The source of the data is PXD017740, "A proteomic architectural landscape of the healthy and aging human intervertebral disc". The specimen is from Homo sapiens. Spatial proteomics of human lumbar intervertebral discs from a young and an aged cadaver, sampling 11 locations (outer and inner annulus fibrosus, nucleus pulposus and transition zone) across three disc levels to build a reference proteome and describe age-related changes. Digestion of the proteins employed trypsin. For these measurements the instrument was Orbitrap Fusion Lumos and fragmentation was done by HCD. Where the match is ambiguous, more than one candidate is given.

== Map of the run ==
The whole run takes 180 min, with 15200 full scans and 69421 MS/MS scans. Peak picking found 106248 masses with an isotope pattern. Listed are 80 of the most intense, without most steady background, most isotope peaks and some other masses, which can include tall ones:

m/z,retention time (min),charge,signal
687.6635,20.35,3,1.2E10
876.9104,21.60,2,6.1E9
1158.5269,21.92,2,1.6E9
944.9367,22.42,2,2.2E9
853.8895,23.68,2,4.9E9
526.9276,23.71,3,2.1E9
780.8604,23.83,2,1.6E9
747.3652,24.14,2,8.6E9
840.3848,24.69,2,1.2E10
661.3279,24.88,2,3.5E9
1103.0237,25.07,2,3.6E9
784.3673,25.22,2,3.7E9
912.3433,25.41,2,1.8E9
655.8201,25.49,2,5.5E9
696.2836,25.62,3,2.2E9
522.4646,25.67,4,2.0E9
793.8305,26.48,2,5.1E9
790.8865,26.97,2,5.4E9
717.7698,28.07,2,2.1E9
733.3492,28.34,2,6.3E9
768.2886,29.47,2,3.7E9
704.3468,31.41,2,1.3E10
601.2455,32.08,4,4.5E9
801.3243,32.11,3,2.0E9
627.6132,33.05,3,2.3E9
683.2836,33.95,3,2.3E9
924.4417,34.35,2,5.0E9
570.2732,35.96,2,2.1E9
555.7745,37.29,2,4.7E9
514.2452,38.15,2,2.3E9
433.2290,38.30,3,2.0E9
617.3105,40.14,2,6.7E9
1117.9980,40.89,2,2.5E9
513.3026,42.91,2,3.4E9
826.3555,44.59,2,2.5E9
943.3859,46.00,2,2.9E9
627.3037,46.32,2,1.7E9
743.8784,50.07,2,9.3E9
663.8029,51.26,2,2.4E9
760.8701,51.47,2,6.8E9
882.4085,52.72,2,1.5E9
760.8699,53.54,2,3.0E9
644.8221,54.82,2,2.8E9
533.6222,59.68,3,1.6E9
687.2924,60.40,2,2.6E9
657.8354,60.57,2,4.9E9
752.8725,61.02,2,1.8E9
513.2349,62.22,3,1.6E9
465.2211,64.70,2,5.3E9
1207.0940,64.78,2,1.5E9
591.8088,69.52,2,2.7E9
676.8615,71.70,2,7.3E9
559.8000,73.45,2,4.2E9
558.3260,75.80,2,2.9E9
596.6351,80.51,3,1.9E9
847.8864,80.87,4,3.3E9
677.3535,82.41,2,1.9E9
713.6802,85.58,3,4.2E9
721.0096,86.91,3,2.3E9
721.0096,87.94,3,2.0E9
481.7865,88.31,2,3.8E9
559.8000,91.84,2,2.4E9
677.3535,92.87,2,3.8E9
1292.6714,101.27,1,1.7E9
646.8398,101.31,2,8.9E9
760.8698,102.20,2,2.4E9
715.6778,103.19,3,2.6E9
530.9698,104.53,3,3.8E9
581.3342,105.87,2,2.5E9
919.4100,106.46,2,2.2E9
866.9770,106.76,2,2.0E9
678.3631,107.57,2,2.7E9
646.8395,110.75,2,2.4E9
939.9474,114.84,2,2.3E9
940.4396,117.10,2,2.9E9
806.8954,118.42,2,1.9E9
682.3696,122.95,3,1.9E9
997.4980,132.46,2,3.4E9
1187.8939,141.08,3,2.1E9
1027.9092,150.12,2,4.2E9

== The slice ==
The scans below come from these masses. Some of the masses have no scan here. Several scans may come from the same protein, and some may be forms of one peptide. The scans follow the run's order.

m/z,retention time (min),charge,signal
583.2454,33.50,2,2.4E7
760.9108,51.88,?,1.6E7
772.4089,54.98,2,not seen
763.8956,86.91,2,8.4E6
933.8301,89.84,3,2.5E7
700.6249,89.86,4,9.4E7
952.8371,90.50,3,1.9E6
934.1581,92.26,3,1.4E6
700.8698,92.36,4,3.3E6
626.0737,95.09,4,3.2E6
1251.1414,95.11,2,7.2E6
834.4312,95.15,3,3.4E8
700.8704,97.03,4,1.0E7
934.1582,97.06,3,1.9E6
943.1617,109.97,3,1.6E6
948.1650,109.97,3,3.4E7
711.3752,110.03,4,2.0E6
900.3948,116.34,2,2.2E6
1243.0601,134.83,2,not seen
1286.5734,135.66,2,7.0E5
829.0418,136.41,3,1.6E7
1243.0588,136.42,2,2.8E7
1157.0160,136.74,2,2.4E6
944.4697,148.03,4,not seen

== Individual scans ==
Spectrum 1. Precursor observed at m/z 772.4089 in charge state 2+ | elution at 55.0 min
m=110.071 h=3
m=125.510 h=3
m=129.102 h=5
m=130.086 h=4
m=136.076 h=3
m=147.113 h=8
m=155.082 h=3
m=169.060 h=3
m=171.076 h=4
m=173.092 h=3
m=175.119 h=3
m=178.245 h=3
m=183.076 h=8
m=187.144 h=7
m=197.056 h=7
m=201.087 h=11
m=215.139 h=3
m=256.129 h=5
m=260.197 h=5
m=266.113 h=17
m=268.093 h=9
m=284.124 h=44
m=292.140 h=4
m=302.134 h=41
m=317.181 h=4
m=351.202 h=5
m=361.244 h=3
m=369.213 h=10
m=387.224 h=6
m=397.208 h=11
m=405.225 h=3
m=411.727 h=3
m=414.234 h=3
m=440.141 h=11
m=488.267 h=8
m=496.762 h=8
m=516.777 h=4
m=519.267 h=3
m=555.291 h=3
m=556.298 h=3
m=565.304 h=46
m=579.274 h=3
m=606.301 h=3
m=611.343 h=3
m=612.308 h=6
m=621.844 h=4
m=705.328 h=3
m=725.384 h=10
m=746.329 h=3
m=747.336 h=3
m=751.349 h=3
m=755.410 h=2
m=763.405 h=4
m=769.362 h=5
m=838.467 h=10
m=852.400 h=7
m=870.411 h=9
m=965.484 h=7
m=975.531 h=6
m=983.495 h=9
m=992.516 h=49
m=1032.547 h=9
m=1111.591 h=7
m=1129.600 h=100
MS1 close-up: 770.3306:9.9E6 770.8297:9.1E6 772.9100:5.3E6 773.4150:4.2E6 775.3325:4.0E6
Sequence: EATIPGHLNSYTIK
Reliability: very high, 99%
Protein: Fibronectin (FN1, P02751)
Interpreted peaks:
* 110.07 = Imm-H
* 129.10 = y1-H2O
* 130.09 = y1-NH3
* 136.08 = Imm-Y
* 147.11 = y1
* 155.08 = int(PG)
* 173.09 = a2
* 183.08 = b2-H2O
* 187.14 = int(TI-CO)
* 201.09 = b2
* 215.14 = int(TI)
* 260.20 = y2
* 284.12 = b3-H2O
* 292.14 = int(PGH)
* 302.13 = b3
* 361.24 = y3
* 369.21 = int(TIPG)
* 397.21 = b4-H2O
* 405.23 = int(IPGH)
* 488.27 = y8++
* 516.78 = y9++
* 519.27 = int(PGHLN)
* 556.30 = y10-H2O++
* 565.30 = y10++
* 606.30 = int(PGHLNS)
* 611.34 = y5
* 621.84 = y11++
* 725.38 = y6
* 763.41 = prec-H2O++
* 838.47 = y7
* 975.53 = y8
* 1032.55 = y9
* 1111.59 = y10-H2O
* 1129.60 = y10

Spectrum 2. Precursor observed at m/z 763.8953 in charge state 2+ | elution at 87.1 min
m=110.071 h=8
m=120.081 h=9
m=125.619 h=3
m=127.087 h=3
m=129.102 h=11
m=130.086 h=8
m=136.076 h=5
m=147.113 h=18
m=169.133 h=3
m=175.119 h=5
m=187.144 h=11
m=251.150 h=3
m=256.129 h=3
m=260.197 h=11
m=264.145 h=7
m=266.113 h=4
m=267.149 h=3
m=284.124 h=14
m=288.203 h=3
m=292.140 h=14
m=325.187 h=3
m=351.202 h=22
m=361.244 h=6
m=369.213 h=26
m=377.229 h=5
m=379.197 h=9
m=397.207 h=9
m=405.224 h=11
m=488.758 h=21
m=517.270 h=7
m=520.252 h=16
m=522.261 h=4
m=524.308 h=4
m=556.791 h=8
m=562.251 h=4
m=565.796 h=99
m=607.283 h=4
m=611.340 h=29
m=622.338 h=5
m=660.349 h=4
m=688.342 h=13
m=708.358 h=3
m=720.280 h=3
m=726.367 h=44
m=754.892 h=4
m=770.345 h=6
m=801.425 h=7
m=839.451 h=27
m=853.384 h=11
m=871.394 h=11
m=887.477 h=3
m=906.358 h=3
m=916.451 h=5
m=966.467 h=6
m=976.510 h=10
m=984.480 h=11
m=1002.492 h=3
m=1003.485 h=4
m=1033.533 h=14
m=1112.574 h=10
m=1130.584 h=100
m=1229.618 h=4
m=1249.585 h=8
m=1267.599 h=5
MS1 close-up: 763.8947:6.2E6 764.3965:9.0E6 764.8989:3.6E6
Relative to scan 1, the neutral mass is about 17.03 Da lighter. Recurring here: that scan's y1, y2, y3 and y5. Shifted by that mass, divided by the ion's charge: that scan's y6 to 708.36, y10 to 1112.57, y10++ to 556.79.
Sequence: EATIPGHLN(-17.03)SYTIK
Reliability: moderate, 75%
Lower-ranked matches: anything else [very low, 25%]
Protein: Fibronectin (FN1, P02751), if the peptide is right
Interpreted peaks:
* 110.07 = Imm-H
* 129.10 = y1-H2O
* 130.09 = y1-NH3
* 136.08 = Imm-Y
* 147.11 = y1
* 260.20 = y2
* 284.12 = b3-H2O
* 292.14 = int(PGH)
* 361.24 = y3
* 369.21 = int(TIPG)
* 397.21 = b4-H2O
* 405.22 = int(IPGH)
* 524.31 = y4
* 556.79 = y10++
* 611.34 = y5
* 688.34 = b7-H2O
* 708.36 = y6
* 754.89 = prec-H2O++
* 801.43 = b8-H2O
* 916.45 = b9
* 1003.49 = b10
* 1112.57 = y10
* 1249.59 = b12-H2O
* 1267.60 = b12

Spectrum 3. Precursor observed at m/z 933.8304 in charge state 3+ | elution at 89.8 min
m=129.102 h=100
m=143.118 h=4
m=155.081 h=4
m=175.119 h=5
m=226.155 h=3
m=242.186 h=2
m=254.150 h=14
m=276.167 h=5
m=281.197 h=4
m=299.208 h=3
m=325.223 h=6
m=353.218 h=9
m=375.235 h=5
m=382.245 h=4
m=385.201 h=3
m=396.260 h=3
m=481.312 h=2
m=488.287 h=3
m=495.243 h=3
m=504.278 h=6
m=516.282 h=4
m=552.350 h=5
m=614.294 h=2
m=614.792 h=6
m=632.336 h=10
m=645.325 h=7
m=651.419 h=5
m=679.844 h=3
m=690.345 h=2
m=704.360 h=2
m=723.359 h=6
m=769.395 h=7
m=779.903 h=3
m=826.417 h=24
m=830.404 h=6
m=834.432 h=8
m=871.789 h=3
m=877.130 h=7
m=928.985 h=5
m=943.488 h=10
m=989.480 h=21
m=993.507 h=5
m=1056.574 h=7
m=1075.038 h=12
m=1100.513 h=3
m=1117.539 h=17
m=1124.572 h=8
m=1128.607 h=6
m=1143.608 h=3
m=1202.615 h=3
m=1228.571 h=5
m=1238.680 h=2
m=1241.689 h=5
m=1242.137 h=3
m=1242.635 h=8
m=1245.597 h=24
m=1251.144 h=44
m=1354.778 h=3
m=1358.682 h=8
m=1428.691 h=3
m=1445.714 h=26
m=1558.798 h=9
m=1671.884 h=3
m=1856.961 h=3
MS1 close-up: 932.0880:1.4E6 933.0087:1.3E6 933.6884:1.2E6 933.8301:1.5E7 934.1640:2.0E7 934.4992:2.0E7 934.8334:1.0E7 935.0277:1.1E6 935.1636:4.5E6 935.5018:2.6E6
Sequence: GLKPGVVYEGQLISIQQYGHQEVTR
Reliability: very high, 99%
Protein: Fibronectin (FN1, P02751)
Interpreted peaks:
* 143.12 = a2
* 155.08 = int(PG)
* 175.12 = y1
* 226.16 = int(KP)
* 242.19 = int(LK)
* 254.15 = int(PGV)
* 276.17 = y2
* 281.20 = b3-H2O
* 299.21 = b3
* 353.22 = int(PGVV)
* 375.24 = y3
* 382.25 = int(KPGV)
* 385.20 = y6++
* 396.26 = b4
* 495.24 = y8++
* 504.28 = y4
* 516.28 = int(PGVVY)
* 552.35 = b6
* 614.29 = y10-H2O++
* 614.79 = y10-NH3++
* 632.34 = y5
* 645.33 = int(PGVVYE)
* 651.42 = b7
* 679.84 = y11++
* 723.36 = y12++
* 769.40 = y6
* 779.90 = y13++
* 826.42 = y7
* 834.43 = y22+++
* 877.13 = y23+++
* 928.99 = y16++
* 989.48 = y8
* 993.51 = y17++
* 1075.04 = y18++
* 1100.51 = y9-NH3
* 1117.54 = y9
* 1124.57 = y19++
* 1128.61 = b11
* 1202.62 = y21++
* 1228.57 = y10-NH3
* 1241.69 = b12
* 1242.14 = y22-H2O++
* 1242.64 = y22-NH3++
* 1245.60 = y10
* 1251.14 = y22++
* 1354.78 = b13
* 1358.68 = y11
* 1428.69 = y12-NH3
* 1445.71 = y12
* 1558.80 = y13
* 1671.88 = y14
* 1856.96 = y16

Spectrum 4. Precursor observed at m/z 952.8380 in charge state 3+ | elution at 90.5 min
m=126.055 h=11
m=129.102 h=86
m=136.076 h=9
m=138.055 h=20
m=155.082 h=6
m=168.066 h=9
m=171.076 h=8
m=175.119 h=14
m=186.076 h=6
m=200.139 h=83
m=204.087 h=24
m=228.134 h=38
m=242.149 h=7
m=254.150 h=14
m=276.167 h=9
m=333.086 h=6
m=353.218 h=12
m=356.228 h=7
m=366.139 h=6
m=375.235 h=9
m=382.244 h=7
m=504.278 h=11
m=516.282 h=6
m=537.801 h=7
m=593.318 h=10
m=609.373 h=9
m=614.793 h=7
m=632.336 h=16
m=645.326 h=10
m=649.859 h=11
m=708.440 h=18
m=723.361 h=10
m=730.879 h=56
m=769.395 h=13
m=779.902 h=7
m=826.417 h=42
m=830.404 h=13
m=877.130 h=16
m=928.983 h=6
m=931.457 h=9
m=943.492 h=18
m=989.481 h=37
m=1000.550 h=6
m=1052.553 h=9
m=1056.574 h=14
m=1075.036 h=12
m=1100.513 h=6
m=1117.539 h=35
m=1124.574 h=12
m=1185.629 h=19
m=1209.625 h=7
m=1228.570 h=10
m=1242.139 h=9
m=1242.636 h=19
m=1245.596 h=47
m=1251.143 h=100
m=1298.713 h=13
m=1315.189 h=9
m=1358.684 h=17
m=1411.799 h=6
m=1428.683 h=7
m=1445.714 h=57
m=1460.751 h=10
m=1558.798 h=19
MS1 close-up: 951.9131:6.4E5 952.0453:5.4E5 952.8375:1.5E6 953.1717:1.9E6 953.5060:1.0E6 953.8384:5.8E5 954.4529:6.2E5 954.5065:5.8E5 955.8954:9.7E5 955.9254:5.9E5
Relative to scan 3, the neutral mass is about 57.02 Da heavier. Recurring here: that scan's y12++, y13, y13++, y16++, y18++, y19++, y22++ and y23+++. Shifted by that mass: that scan's b3 to 356.23, b6 to 609.37, b7 to 708.44, b11 to 1185.63, b12 to 1298.71.
Sequence: (+57.02)-GLKPGVVYEGQLISIQQYGHQEVTR
Reliability: low, 60%
Lower-ranked matches: anything else [low, 40%]
Protein: Fibronectin (FN1, P02751), if the peptide is right
Interpreted peaks:
* 136.08 = Imm-Y
* 155.08 = int(PG)
* 175.12 = y1
* 200.14 = a2
* 228.13 = b2
* 242.15 = int(QL)
* 254.15 = int(PGV)
* 276.17 = y2
* 353.22 = int(PGVV)
* 356.23 = b3
* 375.24 = y3
* 382.24 = int(KPGV)
* 504.28 = y4
* 516.28 = int(PGVVY)
* 593.32 = b11++
* 609.37 = b6
* 614.79 = y10-NH3++
* 632.34 = y5
* 645.33 = int(PGVVYE)
* 649.86 = b12++
* 708.44 = b7
* 723.36 = y12++
* 769.40 = y6
* 779.90 = y13++
* 826.42 = y7
* 877.13 = y23+++
* 928.98 = y16++
* 989.48 = y8
* 1000.55 = b9
* 1075.04 = y18++
* 1100.51 = y9-NH3
* 1117.54 = y9
* 1124.57 = y19++
* 1185.63 = b11
* 1228.57 = y10-NH3
* 1242.14 = y22-H2O++
* 1242.64 = y22-NH3++
* 1245.60 = y10
* 1251.14 = y22++
* 1298.71 = b12
* 1315.19 = y23++
* 1358.68 = y11
* 1411.80 = b13
* 1428.68 = y12-NH3
* 1445.71 = y12
* 1558.80 = y13

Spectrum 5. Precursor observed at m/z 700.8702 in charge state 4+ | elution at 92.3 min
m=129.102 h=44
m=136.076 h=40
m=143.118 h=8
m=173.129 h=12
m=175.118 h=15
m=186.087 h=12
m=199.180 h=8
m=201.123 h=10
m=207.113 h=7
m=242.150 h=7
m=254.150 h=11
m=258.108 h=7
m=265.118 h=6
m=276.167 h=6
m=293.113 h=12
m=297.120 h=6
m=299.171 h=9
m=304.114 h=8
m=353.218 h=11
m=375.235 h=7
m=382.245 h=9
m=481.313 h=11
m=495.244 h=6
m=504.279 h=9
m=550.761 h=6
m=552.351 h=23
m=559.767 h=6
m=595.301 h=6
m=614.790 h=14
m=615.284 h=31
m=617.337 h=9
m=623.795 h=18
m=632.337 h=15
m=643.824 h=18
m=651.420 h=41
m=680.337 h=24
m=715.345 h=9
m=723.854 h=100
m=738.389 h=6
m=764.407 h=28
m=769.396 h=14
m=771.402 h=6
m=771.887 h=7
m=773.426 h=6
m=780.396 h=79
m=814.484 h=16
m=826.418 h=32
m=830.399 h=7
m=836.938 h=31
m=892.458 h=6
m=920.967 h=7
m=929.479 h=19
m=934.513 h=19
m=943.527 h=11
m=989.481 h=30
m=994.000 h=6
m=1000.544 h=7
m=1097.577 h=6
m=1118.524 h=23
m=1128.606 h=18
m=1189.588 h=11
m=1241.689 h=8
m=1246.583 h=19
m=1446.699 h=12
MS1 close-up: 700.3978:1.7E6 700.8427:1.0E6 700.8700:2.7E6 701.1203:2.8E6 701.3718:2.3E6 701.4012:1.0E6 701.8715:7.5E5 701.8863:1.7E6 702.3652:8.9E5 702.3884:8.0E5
Relative to scan 3, the neutral mass is about 0.98 Da heavier. Shared peaks include that scan's y2, y3, y4, y5, y6, y7, y8 and y8++. Shifted by that mass, divided by the ion's charge: that scan's y9 to 1118.52, y10 to 1246.58, y11++ to 680.34, y12 to 1446.70, y12++ to 723.85.
Sequence: GLKPGVVYEGQLISIQQ(+0.98)YGHQEVTR
Reliability: very high, 99%
Protein: Fibronectin (FN1, P02751)
Interpreted peaks:
* 136.08 = Imm-Y
* 143.12 = a2
* 173.13 = int(IS-CO)
* 175.12 = y1
* 186.09 = int(GQ)
* 201.12 = int(IS)
* 242.15 = int(QL)
* 254.15 = int(PGV)
* 258.11 = int(QQ(+0.98))
* 265.12 = int(YE-CO)
* 276.17 = y2
* 293.11 = int(YE)
* 299.17 = int(GQL)
* 353.22 = int(PGVV)
* 375.24 = y3
* 382.25 = int(KPGV)
* 495.24 = y8++
* 504.28 = y4
* 550.76 = y9-H2O++
* 552.35 = b6
* 559.77 = y9++
* 614.79 = y10-H2O++
* 615.28 = y10-NH3++
* 623.80 = y10++
* 632.34 = y5
* 651.42 = b7
* 680.34 = y11++
* 715.35 = y12-NH3++
* 723.85 = y12++
* 769.40 = y6
* 771.89 = y13-NH3++
* 780.40 = y13++
* 814.48 = b8
* 826.42 = y7
* 836.94 = y14++
* 892.46 = y15-NH3++
* 920.97 = y16-NH3++
* 929.48 = y16++
* 943.53 = b9
* 989.48 = y8
* 994.00 = y17++
* 1000.54 = b10
* 1118.52 = y9
* 1128.61 = b11
* 1241.69 = b12
* 1246.58 = y10
* 1446.70 = y12

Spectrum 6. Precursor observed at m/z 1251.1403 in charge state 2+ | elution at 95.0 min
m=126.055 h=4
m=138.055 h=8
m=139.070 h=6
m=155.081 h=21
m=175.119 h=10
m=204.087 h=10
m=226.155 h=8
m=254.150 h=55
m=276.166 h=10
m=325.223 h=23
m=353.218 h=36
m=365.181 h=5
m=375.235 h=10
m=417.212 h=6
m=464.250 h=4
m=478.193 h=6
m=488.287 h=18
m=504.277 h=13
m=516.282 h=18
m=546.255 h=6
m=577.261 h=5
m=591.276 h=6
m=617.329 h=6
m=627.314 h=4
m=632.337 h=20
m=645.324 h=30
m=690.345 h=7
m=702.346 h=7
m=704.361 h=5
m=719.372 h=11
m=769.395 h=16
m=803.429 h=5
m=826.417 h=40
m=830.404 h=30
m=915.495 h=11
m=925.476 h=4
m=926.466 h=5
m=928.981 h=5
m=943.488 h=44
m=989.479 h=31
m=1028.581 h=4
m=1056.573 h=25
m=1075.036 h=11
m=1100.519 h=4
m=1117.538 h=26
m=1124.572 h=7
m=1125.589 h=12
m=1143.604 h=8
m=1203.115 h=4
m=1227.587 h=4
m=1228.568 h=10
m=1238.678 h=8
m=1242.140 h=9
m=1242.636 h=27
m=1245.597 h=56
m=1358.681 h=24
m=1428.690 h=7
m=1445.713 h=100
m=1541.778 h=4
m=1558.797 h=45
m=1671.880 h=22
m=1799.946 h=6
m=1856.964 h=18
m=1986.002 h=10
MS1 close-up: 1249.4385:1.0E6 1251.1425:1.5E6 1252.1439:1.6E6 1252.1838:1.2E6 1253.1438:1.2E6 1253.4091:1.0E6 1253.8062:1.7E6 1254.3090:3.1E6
Relative to scan 3, this peptide measures about 298.20 Da lighter. The peaks in common include that scan's y11, y12, y13, y14, y16, y16++, y18++ and y19++. Moved by the same mass: scan 3's b6 to 254.15 (b3 here), b7 to 353.22 (b4 here), b11 to 830.40 (b8 here), b12 to 943.49 (b9 here), b13 to 1056.57 (b10 here).
Sequence: PGVVYEGQLISIQQYGHQEVTR
Reliability: very high, 99%
Protein: Fibronectin (FN1, P02751)
Interpreted peaks:
* 155.08 = b2
* 175.12 = y1
* 226.16 = a3
* 254.15 = b3
* 276.17 = y2
* 325.22 = a4
* 353.22 = b4
* 375.24 = y3
* 478.19 = int(YEGQ)
* 488.29 = a5
* 504.28 = y4
* 516.28 = b5
* 617.33 = a6
* 627.31 = b6-H2O
* 632.34 = y5
* 645.32 = b6
* 702.35 = b7
* 769.40 = y6
* 826.42 = y7
* 830.40 = b8
* 915.50 = a9
* 925.48 = b9-H2O
* 926.47 = b9-NH3
* 928.98 = y16++
* 943.49 = b9
* 989.48 = y8
* 1028.58 = a10
* 1056.57 = b10
* 1075.04 = y18++
* 1100.52 = y9-NH3
* 1117.54 = y9
* 1124.57 = y19++
* 1125.59 = b11-H2O
* 1143.60 = b11
* 1227.59 = y10-H2O
* 1228.57 = y10-NH3
* 1238.68 = b12-H2O
* 1242.14 = prec-H2O++
* 1242.64 = prec-NH3++
* 1245.60 = y10
* 1358.68 = y11
* 1428.69 = y12-NH3
* 1445.71 = y12
* 1541.78 = y13-NH3
* 1558.80 = y13
* 1671.88 = y14
* 1799.95 = y15
* 1856.96 = y16
* 1986.00 = y17

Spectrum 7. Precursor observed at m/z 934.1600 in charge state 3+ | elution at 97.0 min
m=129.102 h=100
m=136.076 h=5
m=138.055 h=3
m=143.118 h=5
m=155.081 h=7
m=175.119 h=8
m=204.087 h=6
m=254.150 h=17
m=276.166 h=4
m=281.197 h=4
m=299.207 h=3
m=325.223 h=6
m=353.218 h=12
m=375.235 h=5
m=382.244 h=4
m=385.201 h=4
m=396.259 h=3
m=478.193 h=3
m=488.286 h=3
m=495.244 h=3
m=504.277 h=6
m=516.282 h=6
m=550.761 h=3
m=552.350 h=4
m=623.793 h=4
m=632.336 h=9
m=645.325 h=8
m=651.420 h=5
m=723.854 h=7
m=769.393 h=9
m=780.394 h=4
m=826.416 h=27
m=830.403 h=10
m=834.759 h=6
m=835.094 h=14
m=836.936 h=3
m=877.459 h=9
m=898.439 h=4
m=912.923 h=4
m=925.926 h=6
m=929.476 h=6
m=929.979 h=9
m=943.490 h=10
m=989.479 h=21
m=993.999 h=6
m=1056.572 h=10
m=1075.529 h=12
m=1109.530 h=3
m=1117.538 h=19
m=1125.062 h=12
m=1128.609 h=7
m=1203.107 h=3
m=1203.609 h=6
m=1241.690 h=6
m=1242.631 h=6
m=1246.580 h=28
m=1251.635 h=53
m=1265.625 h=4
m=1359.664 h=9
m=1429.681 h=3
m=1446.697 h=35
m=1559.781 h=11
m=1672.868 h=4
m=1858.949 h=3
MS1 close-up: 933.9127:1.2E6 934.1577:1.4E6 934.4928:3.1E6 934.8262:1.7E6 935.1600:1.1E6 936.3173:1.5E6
Same neutral mass as scan 5, at another charge, but 5 min later. A modification may sit on another residue here, which would move the fragments between the two sites. The peaks in common include that scan's y10, y10++, y12, y12++, y13++, y14++, y16++ and y17++.
Sequence: GLKPGVVYEGQLISIQ(+0.98)QYGHQEVTR
Reliability: very high, 98%
Protein: Fibronectin (FN1, P02751)
Interpreted peaks:
* 136.08 = Imm-Y
* 143.12 = a2
* 155.08 = int(PG)
* 175.12 = y1
* 254.15 = int(PGV)
* 276.17 = y2
* 281.20 = b3-H2O
* 299.21 = b3
* 353.22 = int(PGVV)
* 375.24 = y3
* 382.24 = int(KPGV)
* 385.20 = y6++
* 396.26 = b4
* 478.19 = int(YEGQ)
* 495.24 = y8++
* 504.28 = y4
* 516.28 = int(PGVVY)
* 550.76 = y9-NH3++
* 552.35 = b6
* 623.79 = y10++
* 632.34 = y5
* 645.33 = int(PGVVYE)
* 651.42 = b7
* 723.85 = y12++
* 769.39 = y6
* 780.39 = y13++
* 826.42 = y7
* 834.76 = y22+++
* 835.09 = y22+++ iso1
* 836.94 = y14++
* 877.46 = y23+++
* 929.48 = y16++
* 929.98 = y16++ iso1
* 989.48 = y8
* 994.00 = y17++
* 1075.53 = y18++
* 1117.54 = y9
* 1125.06 = y19++
* 1128.61 = b11
* 1203.11 = y21++
* 1203.61 = y21++ iso1
* 1241.69 = b12
* 1242.63 = y22-H2O++
* 1246.58 = y10
* 1251.64 = y22++
* 1359.66 = y11
* 1429.68 = y12-NH3
* 1446.70 = y12
* 1559.78 = y13
* 1672.87 = y14

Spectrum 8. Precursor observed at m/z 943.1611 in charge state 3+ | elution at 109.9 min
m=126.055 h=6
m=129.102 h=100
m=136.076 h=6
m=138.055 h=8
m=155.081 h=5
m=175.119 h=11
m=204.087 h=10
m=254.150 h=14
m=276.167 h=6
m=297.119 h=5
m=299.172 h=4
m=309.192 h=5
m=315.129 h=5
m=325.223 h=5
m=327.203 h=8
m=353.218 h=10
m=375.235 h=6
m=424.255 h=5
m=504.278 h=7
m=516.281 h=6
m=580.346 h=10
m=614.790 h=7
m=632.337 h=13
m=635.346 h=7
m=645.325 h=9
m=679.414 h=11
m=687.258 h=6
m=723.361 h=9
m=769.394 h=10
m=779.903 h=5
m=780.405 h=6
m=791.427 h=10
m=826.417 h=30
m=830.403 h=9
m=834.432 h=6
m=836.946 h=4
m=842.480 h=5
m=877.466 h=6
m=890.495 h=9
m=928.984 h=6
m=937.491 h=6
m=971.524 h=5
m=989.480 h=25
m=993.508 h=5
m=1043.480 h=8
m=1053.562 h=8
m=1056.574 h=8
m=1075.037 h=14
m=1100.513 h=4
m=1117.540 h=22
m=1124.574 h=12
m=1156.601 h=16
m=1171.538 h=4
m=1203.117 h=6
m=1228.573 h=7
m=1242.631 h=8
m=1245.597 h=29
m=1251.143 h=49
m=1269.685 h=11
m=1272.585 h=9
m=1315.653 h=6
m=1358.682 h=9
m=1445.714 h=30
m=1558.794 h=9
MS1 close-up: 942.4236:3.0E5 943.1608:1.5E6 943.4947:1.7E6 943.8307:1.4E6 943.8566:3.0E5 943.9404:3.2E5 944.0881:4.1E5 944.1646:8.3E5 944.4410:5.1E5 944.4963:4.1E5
Compared with scan 3, this peptide measures about 27.99 Da heavier. Recurring here: that scan's y13, y13++, y16++, y17++, y18++, y19++, y22++ and y22+++. Moved by the same mass: scan 3's b3 to 327.20, b4 to 424.26, b6 to 580.35, b7 to 679.41, b11 to 1156.60.
Sequence: (+27.99)-GLKPGVVYEGQLISIQQYGHQEVTR
Reliability: moderate, 75%
Lower-ranked matches: anything else [very low, 25%]
Protein: Fibronectin (FN1, P02751), if the peptide is right
Interpreted peaks:
* 136.08 = Imm-Y
* 155.08 = int(PG)
* 175.12 = y1
* 254.15 = int(PGV)
* 276.17 = y2
* 297.12 = int(EGQ-H2O)
* 299.17 = int(GQL)
* 309.19 = b3-H2O
* 315.13 = int(EGQ)
* 327.20 = b3
* 353.22 = int(PGVV)
* 375.24 = y3
* 424.26 = b4
* 504.28 = y4
* 516.28 = int(PGVVY)
* 580.35 = b6
* 614.79 = y10-NH3++
* 632.34 = y5
* 635.35 = b12++
* 645.33 = int(PGVVYE)
* 679.41 = b7
* 723.36 = y12++
* 769.39 = y6
* 779.90 = y13++
* 780.41 = y13++ iso1
* 826.42 = y7
* 834.43 = y22+++
* 842.48 = b8
* 928.98 = y16++
* 937.49 = prec-NH3+++
* 971.52 = b9
* 989.48 = y8
* 993.51 = y17++
* 1075.04 = y18++
* 1100.51 = y9-NH3
* 1117.54 = y9
* 1124.57 = y19++
* 1156.60 = b11
* 1228.57 = y10-NH3
* 1242.63 = y22-NH3++
* 1245.60 = y10
* 1251.14 = y22++
* 1269.69 = b12
* 1358.68 = y11
* 1445.71 = y12
* 1558.79 = y13

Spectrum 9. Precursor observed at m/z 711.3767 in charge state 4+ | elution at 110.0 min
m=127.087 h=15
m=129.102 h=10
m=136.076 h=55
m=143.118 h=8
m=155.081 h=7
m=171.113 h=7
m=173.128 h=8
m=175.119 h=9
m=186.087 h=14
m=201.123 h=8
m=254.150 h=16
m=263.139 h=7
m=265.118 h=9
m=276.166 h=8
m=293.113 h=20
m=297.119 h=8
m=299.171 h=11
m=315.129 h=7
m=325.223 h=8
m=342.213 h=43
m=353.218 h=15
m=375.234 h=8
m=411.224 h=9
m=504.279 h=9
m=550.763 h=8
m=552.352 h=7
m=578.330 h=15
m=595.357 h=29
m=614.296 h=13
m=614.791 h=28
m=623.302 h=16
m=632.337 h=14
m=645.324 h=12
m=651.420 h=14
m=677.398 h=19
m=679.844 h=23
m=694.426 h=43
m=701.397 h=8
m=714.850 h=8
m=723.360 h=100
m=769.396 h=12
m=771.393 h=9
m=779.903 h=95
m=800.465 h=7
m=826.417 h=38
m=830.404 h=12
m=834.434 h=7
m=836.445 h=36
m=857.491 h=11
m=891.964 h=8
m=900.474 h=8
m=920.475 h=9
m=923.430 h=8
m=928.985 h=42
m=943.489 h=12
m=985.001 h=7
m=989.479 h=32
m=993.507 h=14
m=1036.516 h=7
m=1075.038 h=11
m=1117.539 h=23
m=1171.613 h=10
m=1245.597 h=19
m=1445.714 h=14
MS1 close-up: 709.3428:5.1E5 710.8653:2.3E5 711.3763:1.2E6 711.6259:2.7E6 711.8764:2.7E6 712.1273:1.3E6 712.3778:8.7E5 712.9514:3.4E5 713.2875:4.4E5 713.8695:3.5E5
Against scan 3, this peptide measures about 43.01 Da heavier. The peaks in common include scan 3's y11++, y12, y12++, y13++, y16++, y17++, y18++ and y22+++. Shifted by that mass: that scan's b3 to 342.21, b6 to 595.36, b7 to 694.43, b11 to 1171.61.
Sequence: GLK(+43.01)PGVVYEGQLISIQQYGHQEVTR
Reliability: high, 85%
Lower-ranked matches: anything else [very low, 15%]
Protein: Fibronectin (FN1, P02751)
Interpreted peaks:
* 127.09 = int(PG-CO)
* 136.08 = Imm-Y
* 143.12 = a2
* 155.08 = int(PG)
* 171.11 = b2
* 173.13 = int(IS-CO)
* 175.12 = y1
* 186.09 = int(GQ)
* 201.12 = int(IS)
* 254.15 = int(PGV)
* 263.14 = int(VY)
* 265.12 = int(YE-CO)
* 276.17 = y2
* 293.11 = int(YE)
* 297.12 = int(EGQ-H2O)
* 299.17 = int(GQL)
* 315.13 = int(EGQ)
* 342.21 = b3
* 353.22 = int(PGVV)
* 375.23 = y3
* 504.28 = y4
* 550.76 = y9-NH3++
* 578.33 = b6-NH3
* 595.36 = b6
* 614.30 = y10-H2O++
* 614.79 = y10-NH3++
* 623.30 = y10++
* 632.34 = y5
* 645.32 = int(PGVVYE)
* 677.40 = b7-NH3
* 679.84 = y11++
* 694.43 = b7
* 714.85 = y12-NH3++
* 723.36 = y12++
* 769.40 = y6
* 771.39 = y13-NH3++
* 779.90 = y13++
* 826.42 = y7
* 834.43 = y22+++
* 836.45 = y14++
* 857.49 = b8
* 891.96 = y15-NH3++
* 900.47 = y15++
* 920.48 = y16-NH3++
* 928.99 = y16++
* 985.00 = y17-NH3++
* 989.48 = y8
* 993.51 = y17++
* 1075.04 = y18++
* 1117.54 = y9
* 1171.61 = b11
* 1245.60 = y10
* 1445.71 = y12

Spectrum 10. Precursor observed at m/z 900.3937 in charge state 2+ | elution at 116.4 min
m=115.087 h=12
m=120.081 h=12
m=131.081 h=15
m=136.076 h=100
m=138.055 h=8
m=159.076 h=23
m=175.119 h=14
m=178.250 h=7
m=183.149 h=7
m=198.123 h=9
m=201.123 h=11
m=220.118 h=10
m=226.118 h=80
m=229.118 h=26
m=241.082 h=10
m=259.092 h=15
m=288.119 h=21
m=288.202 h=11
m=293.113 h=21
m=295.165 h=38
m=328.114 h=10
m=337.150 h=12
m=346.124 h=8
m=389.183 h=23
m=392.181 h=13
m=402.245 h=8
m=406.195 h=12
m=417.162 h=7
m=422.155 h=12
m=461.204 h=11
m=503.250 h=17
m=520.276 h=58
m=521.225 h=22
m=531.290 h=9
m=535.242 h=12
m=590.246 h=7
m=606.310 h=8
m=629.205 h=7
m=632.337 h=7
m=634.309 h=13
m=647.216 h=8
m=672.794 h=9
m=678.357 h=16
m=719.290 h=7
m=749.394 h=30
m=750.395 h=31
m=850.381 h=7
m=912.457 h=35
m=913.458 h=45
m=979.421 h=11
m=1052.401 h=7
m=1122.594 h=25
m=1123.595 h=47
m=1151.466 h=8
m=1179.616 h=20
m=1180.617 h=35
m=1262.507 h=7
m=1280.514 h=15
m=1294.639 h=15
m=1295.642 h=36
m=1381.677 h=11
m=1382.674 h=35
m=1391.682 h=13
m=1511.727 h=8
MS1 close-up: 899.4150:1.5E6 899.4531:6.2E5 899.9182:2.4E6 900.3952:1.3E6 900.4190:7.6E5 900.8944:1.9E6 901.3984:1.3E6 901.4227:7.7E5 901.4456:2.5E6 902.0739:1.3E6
Sequence: VEYELSEEGDEPQYL
Reliability: very high, 99%
Protein: Fibronectin (FN1, P02751)
Interpreted peaks:
* 136.08 = Imm-Y
* 201.12 = a2
* 229.12 = b2
* 295.17 = y2
* 328.11 = int(SEE-H2O)
* 346.12 = int(SEE)
* 389.18 = int(PQY)
* 392.18 = b3
* 406.20 = y3-NH3
* 422.16 = int(EYE)
* 503.25 = y4-NH3
* 520.28 = y4
* 521.23 = b4
* 535.24 = int(EYEL)
* 606.31 = a5
* 634.31 = b5
* 850.38 = b7
* 979.42 = b8
* 1151.47 = b10
* 1262.51 = b11-H2O
* 1280.51 = b11

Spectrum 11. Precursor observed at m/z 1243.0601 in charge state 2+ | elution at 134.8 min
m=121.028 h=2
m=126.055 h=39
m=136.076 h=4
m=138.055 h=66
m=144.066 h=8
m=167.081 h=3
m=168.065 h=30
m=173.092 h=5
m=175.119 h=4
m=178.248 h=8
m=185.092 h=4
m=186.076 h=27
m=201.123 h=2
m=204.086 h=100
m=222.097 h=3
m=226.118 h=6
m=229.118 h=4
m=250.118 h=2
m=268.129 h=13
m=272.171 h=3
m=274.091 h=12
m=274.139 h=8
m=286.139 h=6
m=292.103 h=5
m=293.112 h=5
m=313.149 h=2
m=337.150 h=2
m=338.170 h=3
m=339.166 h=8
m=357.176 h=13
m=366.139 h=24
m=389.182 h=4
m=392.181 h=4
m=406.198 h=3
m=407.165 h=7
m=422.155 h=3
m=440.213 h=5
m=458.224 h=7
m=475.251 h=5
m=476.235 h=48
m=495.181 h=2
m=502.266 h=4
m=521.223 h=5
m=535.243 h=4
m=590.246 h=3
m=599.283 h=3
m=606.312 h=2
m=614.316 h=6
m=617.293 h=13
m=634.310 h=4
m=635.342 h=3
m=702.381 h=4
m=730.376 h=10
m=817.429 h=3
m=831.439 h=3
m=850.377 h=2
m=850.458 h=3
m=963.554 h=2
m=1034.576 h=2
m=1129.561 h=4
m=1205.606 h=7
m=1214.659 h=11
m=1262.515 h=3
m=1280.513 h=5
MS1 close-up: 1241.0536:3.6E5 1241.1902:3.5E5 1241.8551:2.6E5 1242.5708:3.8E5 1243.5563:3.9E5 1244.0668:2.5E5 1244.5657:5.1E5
Compared with scan 10, this peptide measures about 685.33 Da heavier. Recurring here: that scan's b2, b3, b4, b5, b7 and b11. Moved by the same mass: scan 10's y4 to 1205.61 (y11 here).
Sequence: VEYELSEEGDEPQYLDLPSTAT
Reliability: high, 90%
Protein: Fibronectin (FN1, P02751)
Interpreted peaks:
* 136.08 = Imm-Y
* 173.09 = y2-H2O
* 201.12 = a2
* 229.12 = b2
* 274.14 = y3-H2O
* 392.18 = b3
* 458.22 = y5-H2O
* 476.24 = y5
* 521.22 = b4
* 606.31 = a5
* 634.31 = b5
* 817.43 = y8
* 850.38 = b7
* 1205.61 = y11
* 1262.52 = b11-H2O
* 1280.51 = b11

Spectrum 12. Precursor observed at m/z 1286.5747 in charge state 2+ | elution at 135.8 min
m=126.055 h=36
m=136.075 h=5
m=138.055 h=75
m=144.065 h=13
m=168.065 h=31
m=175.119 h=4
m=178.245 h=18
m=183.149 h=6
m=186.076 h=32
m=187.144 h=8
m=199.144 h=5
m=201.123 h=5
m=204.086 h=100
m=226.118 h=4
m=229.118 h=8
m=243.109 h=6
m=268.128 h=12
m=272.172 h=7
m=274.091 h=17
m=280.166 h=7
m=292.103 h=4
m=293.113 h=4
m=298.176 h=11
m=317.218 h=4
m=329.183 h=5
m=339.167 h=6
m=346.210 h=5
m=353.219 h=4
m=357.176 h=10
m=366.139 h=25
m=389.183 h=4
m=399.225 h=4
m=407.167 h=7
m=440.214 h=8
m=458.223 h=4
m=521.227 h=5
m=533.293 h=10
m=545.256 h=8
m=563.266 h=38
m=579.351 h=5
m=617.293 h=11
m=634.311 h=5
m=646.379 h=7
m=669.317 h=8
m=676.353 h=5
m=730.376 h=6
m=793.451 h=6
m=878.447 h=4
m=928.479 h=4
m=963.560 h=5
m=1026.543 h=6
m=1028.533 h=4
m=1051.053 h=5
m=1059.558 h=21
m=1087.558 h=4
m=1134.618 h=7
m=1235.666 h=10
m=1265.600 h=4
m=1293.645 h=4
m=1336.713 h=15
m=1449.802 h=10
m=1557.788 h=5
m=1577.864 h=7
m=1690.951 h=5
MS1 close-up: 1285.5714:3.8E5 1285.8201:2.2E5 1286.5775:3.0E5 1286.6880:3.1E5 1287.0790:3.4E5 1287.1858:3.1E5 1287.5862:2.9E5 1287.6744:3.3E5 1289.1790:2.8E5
Compared with scan 11, the neutral mass is about 87.03 Da heavier. The peaks in common include that scan's b2, b4 and b5. Shifted by that mass: scan 11's y5 to 563.27 (y6 here).
Sequence: VEYELSEEGDEPQYLDLPSTATS
Reliability: low, 60%
Lower-ranked matches: anything else [low, 40%]
Protein: Fibronectin (FN1, P02751), if the peptide is right
Interpreted peaks:
* 136.08 = Imm-Y
* 201.12 = a2
* 229.12 = b2
* 521.23 = b4
* 545.26 = y6-H2O
* 563.27 = y6
* 634.31 = b5
* 676.35 = y7

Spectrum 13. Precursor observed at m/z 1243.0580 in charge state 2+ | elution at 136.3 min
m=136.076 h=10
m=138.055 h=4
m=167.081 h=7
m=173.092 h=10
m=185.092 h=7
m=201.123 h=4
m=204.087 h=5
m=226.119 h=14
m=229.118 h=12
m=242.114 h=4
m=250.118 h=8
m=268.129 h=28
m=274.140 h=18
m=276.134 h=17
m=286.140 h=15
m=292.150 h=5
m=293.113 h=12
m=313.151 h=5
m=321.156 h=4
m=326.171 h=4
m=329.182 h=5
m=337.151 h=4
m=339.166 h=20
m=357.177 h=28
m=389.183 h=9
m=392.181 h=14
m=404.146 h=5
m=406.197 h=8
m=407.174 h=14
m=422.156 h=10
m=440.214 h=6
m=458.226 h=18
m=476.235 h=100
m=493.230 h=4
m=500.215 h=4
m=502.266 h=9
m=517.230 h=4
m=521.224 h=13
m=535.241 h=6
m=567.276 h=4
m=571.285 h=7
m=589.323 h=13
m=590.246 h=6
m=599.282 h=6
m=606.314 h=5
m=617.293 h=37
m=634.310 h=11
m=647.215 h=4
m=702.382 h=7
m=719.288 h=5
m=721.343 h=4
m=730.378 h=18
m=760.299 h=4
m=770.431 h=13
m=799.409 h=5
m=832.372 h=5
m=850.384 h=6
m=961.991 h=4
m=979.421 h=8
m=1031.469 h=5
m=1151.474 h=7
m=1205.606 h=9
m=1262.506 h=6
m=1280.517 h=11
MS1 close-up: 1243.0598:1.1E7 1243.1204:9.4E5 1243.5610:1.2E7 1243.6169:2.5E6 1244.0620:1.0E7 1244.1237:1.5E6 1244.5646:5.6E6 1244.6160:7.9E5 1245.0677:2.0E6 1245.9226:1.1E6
Same precursor as scan 11. The peaks in common include that scan's b2, b3, b4, b5, b7, b11, y5 and y11.
Sequence: VEYELSEEGDEPQYLDLPSTAT
Reliability: very high, 99%
Protein: Fibronectin (FN1, P02751)
Interpreted peaks:
* 136.08 = Imm-Y
* 167.08 = int(PS-H2O)
* 173.09 = y2-H2O
* 185.09 = int(PS)
* 201.12 = a2
* 226.12 = int(PQ)
* 229.12 = b2
* 268.13 = int(PST-H2O)
* 274.14 = y3-H2O
* 286.14 = int(PST)
* 292.15 = y3
* 293.11 = int(EY)
* 326.17 = int(DLP)
* 357.18 = int(PSTA)
* 389.18 = int(PQY)
* 392.18 = b3
* 404.15 = int(EYE-H2O)
* 406.20 = int(YEL)
* 422.16 = int(EYE)
* 458.23 = y5-H2O
* 476.24 = y5
* 493.23 = a4
* 502.27 = int(PQYL)
* 521.22 = b4
* 535.24 = int(EYEL)
* 589.32 = y6
* 606.31 = a5
* 617.29 = int(PQYLD)
* 634.31 = b5
* 721.34 = b6
* 730.38 = int(PQYLDL)
* 832.37 = b7-H2O
* 850.38 = b7
* 979.42 = b8
* 1151.47 = b10
* 1205.61 = y11
* 1262.51 = b11-H2O
* 1280.52 = b11

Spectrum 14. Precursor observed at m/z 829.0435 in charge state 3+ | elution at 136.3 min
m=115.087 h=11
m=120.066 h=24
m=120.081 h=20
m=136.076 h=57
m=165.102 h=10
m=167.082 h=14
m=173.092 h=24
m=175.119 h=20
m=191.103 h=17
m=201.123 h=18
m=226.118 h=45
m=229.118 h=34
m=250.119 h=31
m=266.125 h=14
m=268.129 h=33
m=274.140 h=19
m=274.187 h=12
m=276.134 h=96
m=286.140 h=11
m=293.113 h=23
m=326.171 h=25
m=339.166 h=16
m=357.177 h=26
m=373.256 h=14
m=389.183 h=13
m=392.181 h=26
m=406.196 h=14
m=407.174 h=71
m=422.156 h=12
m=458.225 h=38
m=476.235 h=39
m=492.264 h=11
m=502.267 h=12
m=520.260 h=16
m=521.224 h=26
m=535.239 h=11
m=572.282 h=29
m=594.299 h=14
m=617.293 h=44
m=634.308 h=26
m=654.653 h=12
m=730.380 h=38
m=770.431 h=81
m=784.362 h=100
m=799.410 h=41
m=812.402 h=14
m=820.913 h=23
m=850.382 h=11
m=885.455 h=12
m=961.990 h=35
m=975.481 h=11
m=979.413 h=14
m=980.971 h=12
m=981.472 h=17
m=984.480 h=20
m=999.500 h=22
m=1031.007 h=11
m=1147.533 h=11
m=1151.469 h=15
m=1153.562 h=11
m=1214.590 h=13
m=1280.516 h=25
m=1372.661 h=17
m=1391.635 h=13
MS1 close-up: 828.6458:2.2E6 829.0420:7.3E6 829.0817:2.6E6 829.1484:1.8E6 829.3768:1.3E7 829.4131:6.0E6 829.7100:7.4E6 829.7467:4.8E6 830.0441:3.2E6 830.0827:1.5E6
The same neutral mass as scan 11, in a different charge state. The peaks in common include scan 11's b2, b3, b4, b5, b7, b11 and y5.
Sequence: VEYELSEEGDEPQYLDLPSTAT
Reliability: very high, 99%
Protein: Fibronectin (FN1, P02751)
Interpreted peaks:
* 120.07 = y1
* 136.08 = Imm-Y
* 173.09 = y2-H2O
* 191.10 = y2
* 201.12 = a2
* 229.12 = b2
* 268.13 = int(PST-H2O)
* 274.14 = y3-H2O
* 286.14 = int(PST)
* 326.17 = int(DLP)
* 357.18 = int(PSTA)
* 389.18 = int(PQY)
* 392.18 = b3
* 406.20 = int(YEL)
* 422.16 = int(EYE)
* 458.23 = y5-H2O
* 476.24 = y5
* 502.27 = int(PQYL)
* 521.22 = b4
* 535.24 = int(EYEL)
* 617.29 = int(PQYLD)
* 634.31 = b5
* 730.38 = int(PQYLDL)
* 850.38 = b7
* 1151.47 = b10
* 1280.52 = b11

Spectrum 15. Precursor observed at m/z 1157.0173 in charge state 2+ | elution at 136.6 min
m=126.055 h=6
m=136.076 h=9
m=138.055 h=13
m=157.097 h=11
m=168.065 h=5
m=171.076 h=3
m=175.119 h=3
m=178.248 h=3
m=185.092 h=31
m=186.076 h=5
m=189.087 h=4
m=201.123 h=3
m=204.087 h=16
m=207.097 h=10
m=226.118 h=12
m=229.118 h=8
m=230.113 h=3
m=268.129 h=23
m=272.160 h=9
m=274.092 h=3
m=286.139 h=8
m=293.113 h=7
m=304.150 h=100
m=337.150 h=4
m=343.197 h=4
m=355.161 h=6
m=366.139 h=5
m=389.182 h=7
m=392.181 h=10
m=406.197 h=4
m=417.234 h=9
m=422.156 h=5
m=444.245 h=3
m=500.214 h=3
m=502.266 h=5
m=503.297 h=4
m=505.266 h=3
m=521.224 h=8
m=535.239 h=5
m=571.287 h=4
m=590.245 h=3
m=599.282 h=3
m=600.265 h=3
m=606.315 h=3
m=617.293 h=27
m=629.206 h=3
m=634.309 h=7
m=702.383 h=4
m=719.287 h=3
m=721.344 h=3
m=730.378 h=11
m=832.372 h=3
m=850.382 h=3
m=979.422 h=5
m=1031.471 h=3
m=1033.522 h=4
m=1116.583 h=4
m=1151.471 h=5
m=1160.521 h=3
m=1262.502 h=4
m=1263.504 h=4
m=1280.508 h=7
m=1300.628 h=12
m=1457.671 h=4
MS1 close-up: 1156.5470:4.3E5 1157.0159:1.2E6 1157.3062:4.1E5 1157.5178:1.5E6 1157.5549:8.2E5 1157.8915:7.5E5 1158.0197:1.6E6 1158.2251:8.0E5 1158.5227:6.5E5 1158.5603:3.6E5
Compared with scan 13, the neutral mass is about 172.08 Da lighter. Shared peaks include that scan's b3, b4, b5, b6, b7, b8, b10 and b11. Shifted by that mass: scan 13's y5 to 304.15 (y3 here), y6 to 417.23 (y4 here), y11 to 1033.52 (y9 here).
Sequence: VEYELSEEGDEPQYLDLPST
Reliability: very high, 99%
Protein: Fibronectin (FN1, P02751)
Interpreted peaks:
* 136.08 = Imm-Y
* 157.10 = int(PS-CO)
* 185.09 = int(PS)
* 189.09 = y2-H2O
* 201.12 = a2
* 207.10 = y2
* 226.12 = int(PQ)
* 229.12 = b2
* 286.14 = y3-H2O
* 293.11 = int(EY)
* 304.15 = y3
* 337.15 = int(EPQ-H2O)
* 355.16 = int(EPQ)
* 389.18 = int(PQY)
* 392.18 = b3
* 406.20 = int(YEL)
* 417.23 = y4
* 422.16 = int(EYE)
* 502.27 = int(PQYL)
* 505.27 = int(YLDL)
* 521.22 = b4
* 535.24 = int(EYEL)
* 606.32 = a5
* 617.29 = int(PQYLD)
* 634.31 = b5
* 721.34 = b6
* 730.38 = int(PQYLDL)
* 832.37 = b7-H2O
* 850.38 = b7
* 979.42 = b8
* 1033.52 = y9
* 1151.47 = b10
* 1262.50 = b11-H2O
* 1263.50 = b11-H2O iso1
* 1280.51 = b11

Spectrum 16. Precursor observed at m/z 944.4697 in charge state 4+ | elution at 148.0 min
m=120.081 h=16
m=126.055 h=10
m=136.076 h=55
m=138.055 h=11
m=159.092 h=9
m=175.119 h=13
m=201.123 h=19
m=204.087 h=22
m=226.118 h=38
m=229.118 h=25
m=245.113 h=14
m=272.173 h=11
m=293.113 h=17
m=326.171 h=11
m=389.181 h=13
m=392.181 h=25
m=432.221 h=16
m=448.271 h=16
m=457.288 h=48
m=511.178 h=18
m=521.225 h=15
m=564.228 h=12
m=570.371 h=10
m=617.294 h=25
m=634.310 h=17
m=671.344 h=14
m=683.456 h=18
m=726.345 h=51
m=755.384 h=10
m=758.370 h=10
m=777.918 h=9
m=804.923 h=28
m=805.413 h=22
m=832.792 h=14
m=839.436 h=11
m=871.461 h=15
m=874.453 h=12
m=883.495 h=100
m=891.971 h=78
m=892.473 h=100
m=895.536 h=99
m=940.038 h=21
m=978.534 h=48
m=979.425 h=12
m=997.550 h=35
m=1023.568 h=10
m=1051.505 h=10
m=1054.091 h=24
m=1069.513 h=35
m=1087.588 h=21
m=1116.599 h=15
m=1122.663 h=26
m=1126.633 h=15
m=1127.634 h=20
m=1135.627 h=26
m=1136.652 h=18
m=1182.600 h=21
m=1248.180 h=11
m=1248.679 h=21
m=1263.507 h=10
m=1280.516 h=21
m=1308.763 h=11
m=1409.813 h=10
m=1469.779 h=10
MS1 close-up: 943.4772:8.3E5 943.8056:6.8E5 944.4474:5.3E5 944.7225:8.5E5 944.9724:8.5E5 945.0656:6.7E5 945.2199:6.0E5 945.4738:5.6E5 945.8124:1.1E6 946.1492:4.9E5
Compared with scan 14, the neutral mass is about 1289.74 Da heavier. The peaks in common include that scan's b2, b3, b4, b5 and b11. Shifted by that mass: that scan's y1 to 1409.81 (y13 here).
Sequence: VEYELSEEGDEPQYLDLPSTATSVNIPDLLPGRK
Reliability: very high, 99%
Protein: Fibronectin (FN1, P02751)
Interpreted peaks:
* 136.08 = Imm-Y
* 201.12 = a2
* 226.12 = int(PQ)
* 229.12 = b2
* 293.11 = int(EY)
* 326.17 = int(DLP)
* 389.18 = int(PQY)
* 392.18 = b3
* 448.27 = y8++
* 457.29 = y4
* 521.23 = b4
* 570.37 = y5
* 617.29 = int(PQYLD)
* 634.31 = b5
* 683.46 = y6
* 883.50 = y17++
* 895.54 = y8
* 940.04 = y18++
* 979.43 = b8
* 997.55 = y19++
* 1054.09 = y20++
* 1122.66 = y10
* 1135.63 = y21++
* 1248.18 = y23++
* 1248.68 = y23++ iso1
* 1280.52 = b11
* 1308.76 = y12
* 1409.81 = y13

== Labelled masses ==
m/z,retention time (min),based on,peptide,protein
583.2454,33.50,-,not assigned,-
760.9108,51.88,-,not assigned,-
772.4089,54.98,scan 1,EATIPGHLNSYTIK,FN1
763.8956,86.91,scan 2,EATIPGHLN(-17.03)SYTIK (uncertain),"FN1, if the peptide is right"
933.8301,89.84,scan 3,GLKPGVVYEGQLISIQQYGHQEVTR,FN1
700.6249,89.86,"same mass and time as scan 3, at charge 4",GLKPGVVYEGQLISIQQYGHQEVTR,FN1
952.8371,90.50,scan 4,(+57.02)-GLKPGVVYEGQLISIQQYGHQEVTR (uncertain),"FN1, if the peptide is right"
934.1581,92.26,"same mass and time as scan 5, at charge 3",GLKPGVVYEGQLISIQQ(+0.98)YGHQEVTR,FN1
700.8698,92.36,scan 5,GLKPGVVYEGQLISIQQ(+0.98)YGHQEVTR,FN1
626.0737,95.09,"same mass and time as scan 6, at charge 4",PGVVYEGQLISIQQYGHQEVTR,FN1
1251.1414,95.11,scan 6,PGVVYEGQLISIQQYGHQEVTR,FN1
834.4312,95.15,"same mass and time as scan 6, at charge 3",PGVVYEGQLISIQQYGHQEVTR,FN1
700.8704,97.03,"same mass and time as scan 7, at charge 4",GLKPGVVYEGQLISIQ(+0.98)QYGHQEVTR,FN1
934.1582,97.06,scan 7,GLKPGVVYEGQLISIQ(+0.98)QYGHQEVTR,FN1
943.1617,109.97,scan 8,(+27.99)-GLKPGVVYEGQLISIQQYGHQEVTR (uncertain),"FN1, if the peptide is right"
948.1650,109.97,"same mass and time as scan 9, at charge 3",GLK(+43.01)PGVVYEGQLISIQQYGHQEVTR,FN1
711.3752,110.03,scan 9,GLK(+43.01)PGVVYEGQLISIQQYGHQEVTR,FN1
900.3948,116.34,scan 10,VEYELSEEGDEPQYL,FN1
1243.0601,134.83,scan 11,VEYELSEEGDEPQYLDLPSTAT,FN1
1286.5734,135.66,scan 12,VEYELSEEGDEPQYLDLPSTATS (uncertain),"FN1, if the peptide is right"
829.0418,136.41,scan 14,VEYELSEEGDEPQYLDLPSTAT,FN1
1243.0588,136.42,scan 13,VEYELSEEGDEPQYLDLPSTAT,FN1
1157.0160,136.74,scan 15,VEYELSEEGDEPQYLDLPST,FN1
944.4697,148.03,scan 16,VEYELSEEGDEPQYLDLPSTATSVNIPDLLPGRK,FN1

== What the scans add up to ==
- Scans 1, 3, 5, 6, 7, 9, 10, 11, 13, 14, 15 and 16: 7 peptides of Fibronectin (FN1, P02751). These scans cover residues 656-694 and 752-785 of its 2477 residues. Scans 2, 4, 8 and 12 may belong here too.